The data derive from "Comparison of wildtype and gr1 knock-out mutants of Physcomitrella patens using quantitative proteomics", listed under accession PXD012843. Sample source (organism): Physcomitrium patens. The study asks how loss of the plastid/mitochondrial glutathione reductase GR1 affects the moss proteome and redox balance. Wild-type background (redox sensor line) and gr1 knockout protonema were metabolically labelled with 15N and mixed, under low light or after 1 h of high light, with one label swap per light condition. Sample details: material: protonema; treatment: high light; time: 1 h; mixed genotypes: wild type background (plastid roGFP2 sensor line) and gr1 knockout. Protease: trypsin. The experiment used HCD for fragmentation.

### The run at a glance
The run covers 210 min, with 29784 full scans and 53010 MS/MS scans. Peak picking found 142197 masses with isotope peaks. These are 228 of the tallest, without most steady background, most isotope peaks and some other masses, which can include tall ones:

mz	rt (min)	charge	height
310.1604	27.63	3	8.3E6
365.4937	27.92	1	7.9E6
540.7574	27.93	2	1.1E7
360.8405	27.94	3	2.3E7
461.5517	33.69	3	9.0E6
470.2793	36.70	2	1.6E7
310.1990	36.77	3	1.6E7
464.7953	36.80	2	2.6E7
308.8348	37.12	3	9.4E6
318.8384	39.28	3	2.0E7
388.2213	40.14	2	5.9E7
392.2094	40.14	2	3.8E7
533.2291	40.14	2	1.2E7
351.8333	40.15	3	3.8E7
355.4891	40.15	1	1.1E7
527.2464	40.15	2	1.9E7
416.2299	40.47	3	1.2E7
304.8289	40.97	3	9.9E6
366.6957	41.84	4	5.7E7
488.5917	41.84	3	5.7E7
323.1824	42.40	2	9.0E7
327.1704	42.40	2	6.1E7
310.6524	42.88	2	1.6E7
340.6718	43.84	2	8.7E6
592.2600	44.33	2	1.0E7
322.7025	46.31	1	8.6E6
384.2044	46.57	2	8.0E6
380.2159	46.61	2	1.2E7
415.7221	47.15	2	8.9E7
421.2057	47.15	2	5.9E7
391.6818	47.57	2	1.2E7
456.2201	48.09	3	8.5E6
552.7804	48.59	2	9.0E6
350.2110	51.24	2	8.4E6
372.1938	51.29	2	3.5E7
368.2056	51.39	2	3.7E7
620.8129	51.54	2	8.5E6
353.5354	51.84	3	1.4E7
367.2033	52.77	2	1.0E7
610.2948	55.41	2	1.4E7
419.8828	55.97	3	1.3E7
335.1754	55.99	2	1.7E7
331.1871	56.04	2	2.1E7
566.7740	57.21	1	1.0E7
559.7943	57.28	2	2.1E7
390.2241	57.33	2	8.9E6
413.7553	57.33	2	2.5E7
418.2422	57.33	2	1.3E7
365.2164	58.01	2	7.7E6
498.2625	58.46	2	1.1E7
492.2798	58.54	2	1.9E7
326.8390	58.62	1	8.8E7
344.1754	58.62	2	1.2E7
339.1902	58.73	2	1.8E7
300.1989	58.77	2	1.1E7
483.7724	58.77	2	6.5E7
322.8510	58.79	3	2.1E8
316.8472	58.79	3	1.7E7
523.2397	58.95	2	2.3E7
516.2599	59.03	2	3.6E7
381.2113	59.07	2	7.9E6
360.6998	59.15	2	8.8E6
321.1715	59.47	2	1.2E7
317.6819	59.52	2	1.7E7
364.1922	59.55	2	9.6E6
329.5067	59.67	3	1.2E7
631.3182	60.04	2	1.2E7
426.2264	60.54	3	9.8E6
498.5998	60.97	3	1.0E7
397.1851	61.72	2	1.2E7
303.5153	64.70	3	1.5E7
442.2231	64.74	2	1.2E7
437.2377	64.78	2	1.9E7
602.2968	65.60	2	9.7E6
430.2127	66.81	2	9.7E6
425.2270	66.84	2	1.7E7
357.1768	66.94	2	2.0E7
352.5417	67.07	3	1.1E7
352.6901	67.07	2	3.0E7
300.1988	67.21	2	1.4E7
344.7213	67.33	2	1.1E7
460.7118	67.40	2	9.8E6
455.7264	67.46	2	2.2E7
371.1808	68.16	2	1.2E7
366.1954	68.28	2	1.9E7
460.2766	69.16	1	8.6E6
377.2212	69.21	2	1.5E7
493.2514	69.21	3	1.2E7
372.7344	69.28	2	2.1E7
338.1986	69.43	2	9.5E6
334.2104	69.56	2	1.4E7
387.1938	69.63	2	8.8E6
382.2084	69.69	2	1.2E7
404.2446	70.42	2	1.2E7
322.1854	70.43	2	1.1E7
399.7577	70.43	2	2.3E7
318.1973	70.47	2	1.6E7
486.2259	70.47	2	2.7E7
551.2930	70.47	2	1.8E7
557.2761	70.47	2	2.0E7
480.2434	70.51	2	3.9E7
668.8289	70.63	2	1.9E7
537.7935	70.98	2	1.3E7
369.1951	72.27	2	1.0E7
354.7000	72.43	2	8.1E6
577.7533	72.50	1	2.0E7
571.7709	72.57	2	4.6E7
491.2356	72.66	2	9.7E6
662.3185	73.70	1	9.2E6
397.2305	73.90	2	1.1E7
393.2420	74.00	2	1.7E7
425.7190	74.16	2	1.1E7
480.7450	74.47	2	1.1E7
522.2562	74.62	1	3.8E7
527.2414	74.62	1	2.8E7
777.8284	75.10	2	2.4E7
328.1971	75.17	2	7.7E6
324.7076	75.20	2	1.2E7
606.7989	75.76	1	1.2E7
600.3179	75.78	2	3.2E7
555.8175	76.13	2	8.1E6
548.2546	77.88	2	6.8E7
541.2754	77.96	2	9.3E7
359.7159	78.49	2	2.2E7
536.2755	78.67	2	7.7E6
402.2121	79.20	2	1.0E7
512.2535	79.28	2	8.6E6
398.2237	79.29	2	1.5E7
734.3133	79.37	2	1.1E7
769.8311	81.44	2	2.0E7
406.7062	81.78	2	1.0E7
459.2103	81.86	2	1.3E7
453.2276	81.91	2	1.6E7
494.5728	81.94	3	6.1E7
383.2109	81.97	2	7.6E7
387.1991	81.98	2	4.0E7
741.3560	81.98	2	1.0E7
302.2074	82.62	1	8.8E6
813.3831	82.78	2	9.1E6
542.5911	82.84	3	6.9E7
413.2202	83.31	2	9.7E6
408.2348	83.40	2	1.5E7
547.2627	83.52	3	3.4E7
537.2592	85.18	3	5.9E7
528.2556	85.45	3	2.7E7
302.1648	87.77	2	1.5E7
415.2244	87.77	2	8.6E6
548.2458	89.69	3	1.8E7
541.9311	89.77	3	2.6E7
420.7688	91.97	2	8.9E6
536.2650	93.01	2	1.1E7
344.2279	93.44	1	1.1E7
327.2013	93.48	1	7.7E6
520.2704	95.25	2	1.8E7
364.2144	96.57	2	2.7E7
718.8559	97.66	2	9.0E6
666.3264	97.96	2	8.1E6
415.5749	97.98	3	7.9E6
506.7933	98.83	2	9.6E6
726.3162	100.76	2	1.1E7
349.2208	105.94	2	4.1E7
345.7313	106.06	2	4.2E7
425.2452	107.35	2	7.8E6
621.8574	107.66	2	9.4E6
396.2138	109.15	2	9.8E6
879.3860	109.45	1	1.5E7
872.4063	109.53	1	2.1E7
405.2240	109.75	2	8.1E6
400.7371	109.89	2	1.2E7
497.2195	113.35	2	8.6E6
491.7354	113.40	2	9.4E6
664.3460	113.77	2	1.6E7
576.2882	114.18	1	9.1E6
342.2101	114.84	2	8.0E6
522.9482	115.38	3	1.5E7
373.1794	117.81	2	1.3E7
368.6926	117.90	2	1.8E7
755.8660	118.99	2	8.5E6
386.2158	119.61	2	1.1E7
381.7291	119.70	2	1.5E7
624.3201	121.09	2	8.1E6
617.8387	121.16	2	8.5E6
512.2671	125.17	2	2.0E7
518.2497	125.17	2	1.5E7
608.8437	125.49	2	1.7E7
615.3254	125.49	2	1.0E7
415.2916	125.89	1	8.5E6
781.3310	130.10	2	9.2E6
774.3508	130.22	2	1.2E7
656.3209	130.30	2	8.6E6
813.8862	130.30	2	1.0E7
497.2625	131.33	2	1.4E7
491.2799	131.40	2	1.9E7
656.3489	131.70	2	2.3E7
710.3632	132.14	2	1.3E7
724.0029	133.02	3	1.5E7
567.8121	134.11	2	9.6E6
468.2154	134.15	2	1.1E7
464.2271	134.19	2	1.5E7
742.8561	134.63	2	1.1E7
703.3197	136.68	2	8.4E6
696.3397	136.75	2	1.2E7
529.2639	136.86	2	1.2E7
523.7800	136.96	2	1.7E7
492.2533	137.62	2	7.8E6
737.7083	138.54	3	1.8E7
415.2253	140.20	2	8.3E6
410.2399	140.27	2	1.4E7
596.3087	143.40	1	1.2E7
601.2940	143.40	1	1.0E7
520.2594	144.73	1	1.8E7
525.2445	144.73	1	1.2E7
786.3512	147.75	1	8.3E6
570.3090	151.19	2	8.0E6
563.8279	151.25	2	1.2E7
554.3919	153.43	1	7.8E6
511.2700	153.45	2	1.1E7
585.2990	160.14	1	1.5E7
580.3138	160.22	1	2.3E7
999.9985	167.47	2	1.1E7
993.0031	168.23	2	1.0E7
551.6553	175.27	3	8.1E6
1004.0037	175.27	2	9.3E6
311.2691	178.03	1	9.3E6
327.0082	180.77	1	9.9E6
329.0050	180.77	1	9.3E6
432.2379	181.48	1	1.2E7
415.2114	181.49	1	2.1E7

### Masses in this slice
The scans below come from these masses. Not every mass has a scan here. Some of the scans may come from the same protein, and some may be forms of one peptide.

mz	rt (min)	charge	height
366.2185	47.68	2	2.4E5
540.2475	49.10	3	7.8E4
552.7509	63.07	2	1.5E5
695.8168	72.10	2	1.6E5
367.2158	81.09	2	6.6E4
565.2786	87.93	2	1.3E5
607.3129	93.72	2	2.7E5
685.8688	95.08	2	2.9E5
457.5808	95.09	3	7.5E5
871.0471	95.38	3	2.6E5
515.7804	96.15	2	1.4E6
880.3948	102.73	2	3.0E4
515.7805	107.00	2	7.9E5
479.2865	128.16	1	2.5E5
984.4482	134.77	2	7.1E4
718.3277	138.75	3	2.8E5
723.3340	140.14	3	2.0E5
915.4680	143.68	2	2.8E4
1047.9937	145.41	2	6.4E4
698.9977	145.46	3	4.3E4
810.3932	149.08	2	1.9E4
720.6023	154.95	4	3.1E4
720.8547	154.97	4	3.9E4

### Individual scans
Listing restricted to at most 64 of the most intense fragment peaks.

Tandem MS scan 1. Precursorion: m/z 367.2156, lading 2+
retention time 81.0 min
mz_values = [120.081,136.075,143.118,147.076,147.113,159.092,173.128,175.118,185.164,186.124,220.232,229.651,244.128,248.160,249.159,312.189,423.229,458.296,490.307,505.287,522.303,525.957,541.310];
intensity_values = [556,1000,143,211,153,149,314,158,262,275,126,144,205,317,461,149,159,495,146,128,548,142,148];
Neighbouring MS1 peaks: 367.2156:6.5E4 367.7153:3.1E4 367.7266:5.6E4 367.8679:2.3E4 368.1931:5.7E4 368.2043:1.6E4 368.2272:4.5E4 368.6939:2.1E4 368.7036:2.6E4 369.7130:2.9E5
Call: unidentified

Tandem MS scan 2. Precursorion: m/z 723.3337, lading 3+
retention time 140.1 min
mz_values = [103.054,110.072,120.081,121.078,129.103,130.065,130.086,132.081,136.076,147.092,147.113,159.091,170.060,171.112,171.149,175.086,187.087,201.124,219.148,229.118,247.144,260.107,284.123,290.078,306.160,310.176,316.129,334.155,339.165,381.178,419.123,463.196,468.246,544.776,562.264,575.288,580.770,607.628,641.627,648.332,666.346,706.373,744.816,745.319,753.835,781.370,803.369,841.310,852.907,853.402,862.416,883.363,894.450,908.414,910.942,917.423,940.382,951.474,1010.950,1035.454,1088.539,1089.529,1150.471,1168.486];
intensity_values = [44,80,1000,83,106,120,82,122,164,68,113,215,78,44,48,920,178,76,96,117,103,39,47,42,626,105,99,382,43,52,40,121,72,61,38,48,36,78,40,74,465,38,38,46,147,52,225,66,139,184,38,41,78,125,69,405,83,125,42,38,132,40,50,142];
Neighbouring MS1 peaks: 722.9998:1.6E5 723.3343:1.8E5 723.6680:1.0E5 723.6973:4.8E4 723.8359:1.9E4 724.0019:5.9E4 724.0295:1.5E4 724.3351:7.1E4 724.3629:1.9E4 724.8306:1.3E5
Call: FWEVVC[+57.0215]EEHGIDPTGTYK with an M+1 precursor (prob. 99%)
Source protein: Tubulin beta chain (LOC112282599, A0A2K1KKE2)
Peaks accounted for: [(120.081, "imm F"), (306.160, "a2"), (666.346, "y6"), (917.423, "y16(2+)"), (334.155, "b2"), (803.369, "y14(2+)"), (159.091, "imm W"), (853.402, "y15(2+) 13C"), (136.076, "imm Y"), (753.835, "y13(2+)"), (852.907, "y15(2+)"), (1088.539, "y10"), (951.474, "y9"), (908.414, "y16-18(2+)"), (463.196, "b3"), (229.118, "int. EV"), (147.113, "y1"), (129.103, "y1-18"), (310.176, "y2"), (316.129, "int. WE"), (130.086, "y1-17"), (110.072, "imm H"), (894.450, "y8"), (201.124, "int. EV-28"), (648.332, "y6-18"), (468.246, "y4"), (544.776, "y10(2+)"), (781.370, "y7"), (745.319, "y13-17(2+)"), (171.112, "int. GI"), (1010.950, "b17(2+)"), (290.078, "int. C[+57.0215]E"), (419.123, "int. C[+57.0215]EE"), (260.107, "int. VC[+57.0215]"), (562.264, "b4"), (744.816, "y13-18(2+)")]

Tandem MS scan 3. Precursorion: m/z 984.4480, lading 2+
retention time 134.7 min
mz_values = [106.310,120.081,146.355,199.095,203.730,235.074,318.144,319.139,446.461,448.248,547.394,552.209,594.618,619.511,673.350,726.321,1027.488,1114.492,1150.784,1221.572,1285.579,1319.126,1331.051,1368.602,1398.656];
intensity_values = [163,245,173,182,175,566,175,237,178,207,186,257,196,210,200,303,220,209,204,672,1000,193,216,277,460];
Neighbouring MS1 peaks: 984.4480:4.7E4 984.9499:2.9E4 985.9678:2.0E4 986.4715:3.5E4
Call: M[+15.9949]SSTFIGNSTSIQEM[+15.9949]FR (prob. 90%)
Source protein: Tubulin beta chain (LOC112282599, A0A2K1KKE2)
Peaks accounted for: [(1285.579, "y11"), (235.074, "b2"), (1398.656, "y12"), (726.321, "y5"), (552.209, "b5-18"), (120.081, "imm F"), (1027.488, "y8")]

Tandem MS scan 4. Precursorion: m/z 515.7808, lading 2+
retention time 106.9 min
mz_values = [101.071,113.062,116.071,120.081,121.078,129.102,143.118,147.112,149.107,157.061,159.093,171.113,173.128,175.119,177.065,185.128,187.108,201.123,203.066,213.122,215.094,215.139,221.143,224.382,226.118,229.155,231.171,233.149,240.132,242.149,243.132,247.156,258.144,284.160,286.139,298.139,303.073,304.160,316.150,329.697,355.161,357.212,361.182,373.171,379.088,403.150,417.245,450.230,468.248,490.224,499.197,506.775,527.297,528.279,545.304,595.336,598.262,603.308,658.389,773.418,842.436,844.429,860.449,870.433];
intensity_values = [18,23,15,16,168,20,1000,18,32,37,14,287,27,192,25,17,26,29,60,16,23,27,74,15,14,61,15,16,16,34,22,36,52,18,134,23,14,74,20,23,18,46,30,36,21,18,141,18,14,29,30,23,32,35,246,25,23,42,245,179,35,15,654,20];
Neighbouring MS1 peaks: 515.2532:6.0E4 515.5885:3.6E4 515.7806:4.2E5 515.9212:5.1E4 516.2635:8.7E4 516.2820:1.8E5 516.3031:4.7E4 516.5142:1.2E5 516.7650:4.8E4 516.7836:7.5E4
Call: GLSDLQLER (prob. 99%)
Source protein: Tubulin beta chain (LOC112282599, A0A2K1KKE2)
Peaks accounted for: [(143.118, "a2"), (860.449, "y7"), (171.113, "b2"), (545.304, "y4"), (658.389, "y5"), (175.119, "y1"), (773.418, "y6"), (417.245, "y3"), (304.160, "y2"), (203.066, "int. SD"), (258.144, "b3"), (373.171, "b4"), (842.436, "y7-18"), (528.279, "y4-17"), (242.149, "int. LQ"), (527.297, "y4-18"), (201.123, "int. LS"), (215.139, "int. LE-28"), (173.128, "int. LS-28"), (298.139, "int. LSD-18"), (506.775, "parent-18(2+)"), (329.697, "y5(2+)"), (243.132, "int. LE"), (316.150, "int. LSD"), (355.161, "b4-18"), (101.071, "imm Q"), (240.132, "b3-18"), (468.248, "b5-18")]

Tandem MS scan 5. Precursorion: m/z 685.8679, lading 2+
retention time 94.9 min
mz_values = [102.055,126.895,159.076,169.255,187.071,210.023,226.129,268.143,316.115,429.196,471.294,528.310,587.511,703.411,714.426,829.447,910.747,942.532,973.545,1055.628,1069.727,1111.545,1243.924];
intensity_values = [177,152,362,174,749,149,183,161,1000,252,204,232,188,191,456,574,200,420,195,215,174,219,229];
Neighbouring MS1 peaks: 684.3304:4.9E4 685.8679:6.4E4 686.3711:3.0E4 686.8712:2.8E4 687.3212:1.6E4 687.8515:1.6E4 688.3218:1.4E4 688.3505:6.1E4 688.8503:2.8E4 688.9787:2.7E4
Call: DAELLDSRPNIK (prob. 99%)
Source protein: TCHQD class glutathione S-transferase (TCHQD5, K9Y428)
Peaks accounted for: [(316.115, "b3"), (187.071, "b2"), (829.447, "y7"), (714.426, "y6"), (942.532, "y8"), (159.076, "a2"), (429.196, "b4"), (528.310, "y9(2+)"), (1111.545, "b10"), (1055.628, "y9"), (471.294, "y4"), (102.055, "imm E")]

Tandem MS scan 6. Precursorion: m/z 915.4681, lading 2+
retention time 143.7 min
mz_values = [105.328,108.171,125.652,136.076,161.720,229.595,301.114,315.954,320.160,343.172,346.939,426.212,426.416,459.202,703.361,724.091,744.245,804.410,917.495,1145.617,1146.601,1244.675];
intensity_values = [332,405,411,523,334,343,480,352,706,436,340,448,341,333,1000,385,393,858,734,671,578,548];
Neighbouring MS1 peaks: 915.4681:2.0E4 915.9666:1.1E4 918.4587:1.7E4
Call: VDQGWVEVITPTETQK (prob. 90%)
Source protein: Peptidase M6-like domain-containing protein (LOC112292752, A9TDY7)
Peaks accounted for: [(703.361, "y6"), (804.410, "y7"), (917.495, "y8"), (1244.675, "y11"), (301.114, "int. DQG")]

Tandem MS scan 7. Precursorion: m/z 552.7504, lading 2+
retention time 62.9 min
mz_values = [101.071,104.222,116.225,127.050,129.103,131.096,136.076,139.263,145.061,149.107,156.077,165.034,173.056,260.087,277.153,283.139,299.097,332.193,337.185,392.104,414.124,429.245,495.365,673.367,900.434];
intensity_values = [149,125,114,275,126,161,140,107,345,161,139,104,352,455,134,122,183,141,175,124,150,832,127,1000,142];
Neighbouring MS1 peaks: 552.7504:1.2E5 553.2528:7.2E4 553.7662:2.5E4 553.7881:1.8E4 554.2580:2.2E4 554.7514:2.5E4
Call: GDSGDPFPGQK (prob. 99%)
Source protein: Peptidase M6-like domain-containing protein (LOC112292752, A9TDY7)
Peaks accounted for: [(673.367, "y6"), (429.245, "y4"), (260.087, "b3"), (173.056, "b2"), (145.061, "a2"), (299.097, "b4-18"), (337.185, "y6(2+)"), (414.124, "b5-18"), (101.071, "imm Q"), (332.193, "y3"), (129.103, "y1-18"), (283.139, "int. PGQ")]

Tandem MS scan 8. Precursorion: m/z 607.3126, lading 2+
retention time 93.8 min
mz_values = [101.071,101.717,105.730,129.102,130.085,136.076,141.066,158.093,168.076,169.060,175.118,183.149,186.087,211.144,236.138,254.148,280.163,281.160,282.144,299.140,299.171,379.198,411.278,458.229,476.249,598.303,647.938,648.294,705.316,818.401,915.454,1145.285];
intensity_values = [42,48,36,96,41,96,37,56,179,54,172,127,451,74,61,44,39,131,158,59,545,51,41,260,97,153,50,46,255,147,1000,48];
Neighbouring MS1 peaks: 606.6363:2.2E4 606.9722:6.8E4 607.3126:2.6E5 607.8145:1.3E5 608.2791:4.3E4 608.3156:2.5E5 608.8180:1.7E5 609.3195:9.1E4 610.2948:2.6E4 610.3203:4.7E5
Call: QGIPLGGDSVDR (prob. 99%)
Source protein: TCHQD class glutathione S-transferase (TCHQD5, K9Y428)
Peaks accounted for: [(915.454, "y9"), (299.171, "b3"), (186.087, "b2"), (458.229, "y9(2+)"), (705.316, "y7"), (168.076, "b2-18"), (175.118, "y1"), (282.144, "b3-17"), (598.303, "parent-18(2+)"), (818.401, "y8"), (281.160, "b3-18"), (183.149, "int. IP-28"), (476.249, "y4"), (211.144, "int. IP"), (158.093, "a2"), (169.060, "b2-17"), (379.198, "b4-17"), (648.294, "y6"), (101.071, "a1")]

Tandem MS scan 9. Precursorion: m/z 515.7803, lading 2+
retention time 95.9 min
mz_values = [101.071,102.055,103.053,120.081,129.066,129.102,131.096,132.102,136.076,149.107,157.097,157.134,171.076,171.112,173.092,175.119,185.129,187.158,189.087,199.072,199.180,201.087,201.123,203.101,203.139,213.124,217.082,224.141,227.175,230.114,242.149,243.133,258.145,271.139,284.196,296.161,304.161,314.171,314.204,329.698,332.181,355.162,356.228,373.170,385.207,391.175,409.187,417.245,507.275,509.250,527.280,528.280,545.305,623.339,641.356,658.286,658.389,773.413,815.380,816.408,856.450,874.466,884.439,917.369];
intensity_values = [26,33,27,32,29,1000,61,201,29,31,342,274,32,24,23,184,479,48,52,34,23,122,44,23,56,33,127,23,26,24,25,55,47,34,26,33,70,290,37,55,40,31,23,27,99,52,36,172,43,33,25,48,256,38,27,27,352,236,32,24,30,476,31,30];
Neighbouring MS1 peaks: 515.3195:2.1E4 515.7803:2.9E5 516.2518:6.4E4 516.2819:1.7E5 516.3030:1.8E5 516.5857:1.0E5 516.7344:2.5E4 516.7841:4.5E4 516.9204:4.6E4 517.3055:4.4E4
Call: GVTDLQLER (prob. 99%)
Source protein: a variant or close relative of Tubulin beta chain (LOC112282599, A0A2K1KKE2)
Peaks accounted for: [(129.102, "a2"), (874.466, "y7"), (658.389, "y5"), (157.097, "b2"), (545.305, "y4"), (773.413, "y6"), (175.119, "y1"), (417.245, "y3"), (217.082, "int. TD"), (304.161, "y2"), (243.133, "int. LE"), (329.698, "y5(2+)"), (189.087, "int. TD-28"), (528.280, "y4-17"), (258.145, "b3"), (201.123, "int. VT"), (199.072, "int. TD-18"), (102.055, "imm E"), (355.162, "b4-18"), (856.450, "b8"), (373.170, "b4"), (641.356, "y5-17"), (101.071, "imm Q"), (242.149, "int. LQ")]

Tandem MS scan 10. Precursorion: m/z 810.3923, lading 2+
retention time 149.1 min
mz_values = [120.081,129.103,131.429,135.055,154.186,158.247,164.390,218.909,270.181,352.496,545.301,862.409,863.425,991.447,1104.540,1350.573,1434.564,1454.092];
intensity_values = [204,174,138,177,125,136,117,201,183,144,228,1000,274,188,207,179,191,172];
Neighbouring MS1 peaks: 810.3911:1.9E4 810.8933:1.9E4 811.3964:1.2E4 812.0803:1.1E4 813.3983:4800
Call: GVLMDLEPGTMDSVR (prob. 90%)
Source protein: a variant or close relative of Tubulin beta chain (LOC112282599, A0A2K1KKE2)
Peaks accounted for: [(862.409, "y8"), (1104.540, "y10"), (991.447, "y9"), (270.181, "b3"), (129.103, "a2")]

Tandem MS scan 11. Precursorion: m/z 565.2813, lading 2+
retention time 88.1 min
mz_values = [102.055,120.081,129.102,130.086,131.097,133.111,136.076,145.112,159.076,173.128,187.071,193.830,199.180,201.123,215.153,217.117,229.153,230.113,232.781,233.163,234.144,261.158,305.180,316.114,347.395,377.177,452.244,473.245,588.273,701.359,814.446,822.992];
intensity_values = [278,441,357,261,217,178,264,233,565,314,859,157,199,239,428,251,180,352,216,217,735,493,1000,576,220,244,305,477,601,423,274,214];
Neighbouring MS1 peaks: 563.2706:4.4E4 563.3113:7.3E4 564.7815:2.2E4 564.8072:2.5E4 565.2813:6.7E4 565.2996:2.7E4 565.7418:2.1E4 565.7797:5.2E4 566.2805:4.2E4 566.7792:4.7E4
Compared with scan 5, this peptide measures about 241.17 Da lighter. Shared peaks include scan 5's b2 and b3. Shifted by that mass: that scan's y6 to 473.245 (y4 here), y7 to 588.273 (y5 here), y8 to 701.359 (y6 here), y9 to 814.446 (y7 here).
Call: DAELLDSRPN (prob. 99%)
Source protein: TCHQD class glutathione S-transferase (TCHQD5, K9Y428)
Peaks accounted for: [(187.071, "b2"), (588.273, "y5"), (316.114, "b3"), (159.076, "a2"), (473.245, "y4"), (701.359, "y6"), (230.113, "y2"), (102.055, "imm E"), (814.446, "y7")]

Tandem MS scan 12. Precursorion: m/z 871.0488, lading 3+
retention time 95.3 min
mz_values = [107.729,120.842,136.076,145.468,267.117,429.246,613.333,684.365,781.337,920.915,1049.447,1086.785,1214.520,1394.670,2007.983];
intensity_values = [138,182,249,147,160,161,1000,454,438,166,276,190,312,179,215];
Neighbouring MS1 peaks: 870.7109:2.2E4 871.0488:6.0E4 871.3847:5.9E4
Call: MYQGGAGGAAGGAPSYGGDDDAAPSGAGPK with an M+1 precursor (prob. 60%) or something else (prob. 40%)
Source protein: Uncharacterized protein (LOC112279602, A9TWR9), if the peptide is right
Peaks accounted for: [(613.333, "y7"), (684.365, "y8"), (781.337, "y17(2+)"), (1214.520, "y14"), (1049.447, "b13"), (136.076, "imm Y"), (429.246, "y5"), (267.117, "a2")]

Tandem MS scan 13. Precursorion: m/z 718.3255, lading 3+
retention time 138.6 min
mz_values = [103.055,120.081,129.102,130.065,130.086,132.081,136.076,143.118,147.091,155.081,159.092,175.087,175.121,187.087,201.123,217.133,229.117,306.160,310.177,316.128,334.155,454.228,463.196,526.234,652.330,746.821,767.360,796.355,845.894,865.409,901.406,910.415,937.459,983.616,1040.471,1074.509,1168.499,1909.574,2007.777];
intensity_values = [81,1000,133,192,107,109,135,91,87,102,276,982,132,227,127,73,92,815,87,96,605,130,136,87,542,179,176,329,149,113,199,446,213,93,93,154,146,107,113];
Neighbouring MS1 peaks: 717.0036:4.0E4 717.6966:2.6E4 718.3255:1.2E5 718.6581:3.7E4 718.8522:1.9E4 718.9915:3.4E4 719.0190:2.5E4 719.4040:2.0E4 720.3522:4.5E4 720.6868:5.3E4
Call: FWEVVC[+57.0215]EEHGIDPTGSYK (prob. 99%)
Source protein: a variant or close relative of Tubulin beta chain (LOC112282599, A0A2K1KKE2)
Peaks accounted for: [(120.081, "imm F"), (306.160, "a2"), (334.155, "b2"), (652.330, "y6"), (910.415, "y16(2+)"), (796.355, "y14(2+)"), (159.092, "imm W"), (937.459, "y9"), (901.406, "y16-18(2+)"), (746.821, "y13(2+)"), (767.360, "y7"), (1074.509, "y10"), (845.894, "y15(2+)"), (463.196, "b3"), (136.076, "imm Y"), (129.102, "y1-18"), (454.228, "y4"), (201.123, "int. EV-28"), (130.086, "y1-17"), (316.128, "int. WE"), (229.117, "int. EV"), (310.177, "y2")]

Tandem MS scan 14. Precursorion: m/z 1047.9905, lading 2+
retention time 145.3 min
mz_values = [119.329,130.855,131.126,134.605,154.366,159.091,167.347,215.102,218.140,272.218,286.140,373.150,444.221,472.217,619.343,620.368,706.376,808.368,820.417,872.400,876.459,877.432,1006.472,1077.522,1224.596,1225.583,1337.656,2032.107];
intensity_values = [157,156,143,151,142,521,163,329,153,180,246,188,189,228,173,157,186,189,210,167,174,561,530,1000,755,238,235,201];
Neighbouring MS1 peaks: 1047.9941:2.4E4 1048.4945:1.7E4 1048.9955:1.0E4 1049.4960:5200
Call: VDAWDGNLFAEGNSSSGAAVK (prob. 99%)
Source protein: TCHQD class glutathione S-transferase (TCHQD5, K9Y428)
Peaks accounted for: [(1077.522, "y12"), (1224.596, "y13"), (877.432, "y10"), (1006.472, "y11"), (159.091, "imm W"), (215.102, "b2"), (286.140, "b3"), (1337.656, "y14"), (472.217, "b4"), (820.417, "y9"), (444.221, "a4"), (373.150, "int. DAW"), (706.376, "y8"), (619.343, "y7")]

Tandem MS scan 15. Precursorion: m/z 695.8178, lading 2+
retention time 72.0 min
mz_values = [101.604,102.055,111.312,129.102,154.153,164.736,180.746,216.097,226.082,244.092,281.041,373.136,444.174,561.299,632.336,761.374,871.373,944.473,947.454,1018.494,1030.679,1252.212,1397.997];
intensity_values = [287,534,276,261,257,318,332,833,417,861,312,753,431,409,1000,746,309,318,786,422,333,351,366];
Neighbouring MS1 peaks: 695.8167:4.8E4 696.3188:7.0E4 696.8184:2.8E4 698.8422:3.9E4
Call: NEEAWEAGNGVSK (prob. 99%)
Source protein: Sigma 54 modulation/S30EA ribosomal protein C-terminal domain-containing protein (LOC112295268, A0A2K1J211)
Peaks accounted for: [(632.336, "y7"), (244.092, "b2"), (216.097, "a2"), (947.454, "y9"), (373.136, "b3"), (761.374, "y8"), (102.055, "imm E"), (444.174, "b4"), (1018.494, "y10"), (226.082, "b2-18"), (561.299, "y6"), (129.102, "y1-18")]

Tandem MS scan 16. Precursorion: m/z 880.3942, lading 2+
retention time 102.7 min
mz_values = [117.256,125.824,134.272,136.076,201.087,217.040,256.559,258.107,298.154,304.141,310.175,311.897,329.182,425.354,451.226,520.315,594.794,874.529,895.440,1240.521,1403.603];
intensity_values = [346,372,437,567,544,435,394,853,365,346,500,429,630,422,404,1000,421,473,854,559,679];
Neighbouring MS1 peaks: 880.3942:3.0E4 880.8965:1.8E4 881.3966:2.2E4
Call: AEGVYNC[+57.0215]AGC[+57.0215]GTPLYK (prob. 90%)
Source protein: Peptide-methionine (R)-S-oxide reductase (LOC112278376, A0A2K1IA25)
Peaks accounted for: [(520.315, "y4"), (895.440, "y8"), (258.107, "b3"), (1403.603, "y12"), (136.076, "imm Y"), (1240.521, "y11"), (201.087, "b2"), (310.175, "y2")]

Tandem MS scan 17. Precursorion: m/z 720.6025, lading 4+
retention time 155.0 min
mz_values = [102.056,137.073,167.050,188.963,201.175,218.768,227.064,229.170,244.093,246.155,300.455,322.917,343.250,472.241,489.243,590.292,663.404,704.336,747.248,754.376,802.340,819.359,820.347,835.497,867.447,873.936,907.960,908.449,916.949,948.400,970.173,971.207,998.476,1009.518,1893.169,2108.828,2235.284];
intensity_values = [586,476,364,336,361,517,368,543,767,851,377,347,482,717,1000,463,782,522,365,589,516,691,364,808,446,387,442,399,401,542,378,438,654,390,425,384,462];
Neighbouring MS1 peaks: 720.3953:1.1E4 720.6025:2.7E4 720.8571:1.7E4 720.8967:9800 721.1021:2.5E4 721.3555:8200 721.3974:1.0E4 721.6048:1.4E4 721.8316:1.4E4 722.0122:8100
Call: DKDLPAGGLLVWHIDDSVEDNTNEAR (prob. 90%)
Source protein: Peptidase M6-like domain-containing protein (LOC112292752, A9TDY7)
Peaks accounted for: [(489.243, "y4"), (246.155, "y2"), (244.093, "int. NE"), (472.241, "b4"), (819.359, "y7"), (998.476, "y17-17(2+)"), (754.376, "b8"), (102.056, "imm E"), (948.400, "y8"), (704.336, "y6"), (802.340, "y7-17"), (590.292, "y5"), (867.447, "b9"), (907.960, "b17-18(2+)"), (916.949, "b17(2+)"), (908.449, "b17-17(2+)")]

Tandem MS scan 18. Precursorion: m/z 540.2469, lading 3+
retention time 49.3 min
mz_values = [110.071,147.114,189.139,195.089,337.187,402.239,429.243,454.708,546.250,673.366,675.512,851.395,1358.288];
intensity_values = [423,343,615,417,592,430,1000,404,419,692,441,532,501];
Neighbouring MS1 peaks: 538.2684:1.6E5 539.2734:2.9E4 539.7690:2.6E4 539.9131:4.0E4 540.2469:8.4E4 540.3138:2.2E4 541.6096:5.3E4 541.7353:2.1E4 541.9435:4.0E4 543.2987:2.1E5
Call: NENRGDSGDPFPGQK with an M+1 precursor (prob. 55%) or something else (prob. 45%)
Source protein: Peptidase M6-like domain-containing protein (LOC112292752, A9TDY7), if the peptide is right
Peaks accounted for: [(429.243, "y4"), (673.366, "y6"), (337.187, "y6(2+)"), (147.114, "y1")]

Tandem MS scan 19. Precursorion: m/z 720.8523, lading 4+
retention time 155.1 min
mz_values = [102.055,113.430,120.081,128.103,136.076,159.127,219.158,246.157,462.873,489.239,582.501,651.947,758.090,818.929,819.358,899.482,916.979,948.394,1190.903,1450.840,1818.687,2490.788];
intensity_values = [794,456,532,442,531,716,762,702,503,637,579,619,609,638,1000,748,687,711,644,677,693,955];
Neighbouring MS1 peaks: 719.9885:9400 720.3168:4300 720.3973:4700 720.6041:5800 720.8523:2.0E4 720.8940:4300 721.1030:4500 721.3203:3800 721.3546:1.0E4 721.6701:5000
Call: DKDLPAGGLLVWHIDDSVEDNTNEAR with an M+1 precursor (prob. 60%) or something else (prob. 40%)
Source protein: Peptidase M6-like domain-containing protein (LOC112292752, A9TDY7), if the peptide is right
Peaks accounted for: [(819.358, "y7"), (102.055, "imm E"), (948.394, "y8"), (246.157, "y2"), (916.979, "b17(2+)"), (489.239, "y4")]

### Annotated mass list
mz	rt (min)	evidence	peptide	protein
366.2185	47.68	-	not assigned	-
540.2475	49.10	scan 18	NENRGDSGDPFPGQK with an M+1 precursor (uncertain)	Peptidase M6-like domain-containing protein (A9TDY7), if the peptide is right
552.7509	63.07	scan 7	GDSGDPFPGQK	Peptidase M6-like domain-containing protein (A9TDY7)
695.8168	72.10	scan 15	NEEAWEAGNGVSK	Sigma 54 modulation/S30EA ribosomal protein C-terminal domain-containing protein (A0A2K1J211)
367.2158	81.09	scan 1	not assigned	-
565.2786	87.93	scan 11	DAELLDSRPN	TCHQD5
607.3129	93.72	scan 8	QGIPLGGDSVDR	TCHQD5
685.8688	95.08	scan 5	DAELLDSRPNIK	TCHQD5
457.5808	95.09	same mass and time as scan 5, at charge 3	DAELLDSRPNIK	TCHQD5
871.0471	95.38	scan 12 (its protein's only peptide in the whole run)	MYQGGAGGAAGGAPSYGGDDDAAPSGAGPK with an M+1 precursor (uncertain)	Uncharacterized protein (A9TWR9), if the peptide is right (rests on one peptide)
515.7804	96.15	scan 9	GVTDLQLER	a variant or close relative of Tubulin beta chain (A0A2K1KKE2)
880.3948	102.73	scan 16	AEGVYNC[+57.0215]AGC[+57.0215]GTPLYK	Peptide-methionine (R)-S-oxide reductase (A0A2K1IA25)
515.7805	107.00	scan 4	GLSDLQLER	Tubulin beta chain (A0A2K1KKE2)
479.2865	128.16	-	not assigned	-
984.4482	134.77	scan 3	M[+15.9949]SSTFIGNSTSIQEM[+15.9949]FR	Tubulin beta chain (A0A2K1KKE2)
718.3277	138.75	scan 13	FWEVVC[+57.0215]EEHGIDPTGSYK	a variant or close relative of Tubulin beta chain (A0A2K1KKE2)
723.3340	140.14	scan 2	FWEVVC[+57.0215]EEHGIDPTGTYK with an M+1 precursor	Tubulin beta chain (A0A2K1KKE2)
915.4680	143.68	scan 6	VDQGWVEVITPTETQK	Peptidase M6-like domain-containing protein (A9TDY7)
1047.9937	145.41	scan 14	VDAWDGNLFAEGNSSSGAAVK	TCHQD5
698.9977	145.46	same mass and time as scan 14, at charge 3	VDAWDGNLFAEGNSSSGAAVK	TCHQD5
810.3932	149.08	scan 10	GVLMDLEPGTMDSVR	a variant or close relative of Tubulin beta chain (A0A2K1KKE2)
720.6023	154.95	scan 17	DKDLPAGGLLVWHIDDSVEDNTNEAR	Peptidase M6-like domain-containing protein (A9TDY7)
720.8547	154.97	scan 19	DKDLPAGGLLVWHIDDSVEDNTNEAR with an M+1 precursor (uncertain)	Peptidase M6-like domain-containing protein (A9TDY7), if the peptide is right

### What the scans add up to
- Scans 2, 3, 4, 9, 10 and 13: 6 peptides of Tubulin beta chain (LOC112282599, A0A2K1KKE2) or of its close relatives.
- Scans 5, 8, 11 and 14: 4 peptides of TCHQD class glutathione S-transferase (TCHQD5, K9Y428). These scans cover residues 197-208, 218-238 and 331-342 of its 387 residues.
- Scans 6, 7 and 17: 3 peptides of Peptidase M6-like domain-containing protein (LOC112292752, A9TDY7). These scans cover residues 303-318, 355-380 and 402-412 of its 471 residues. Scans 18 and 19 may belong here too.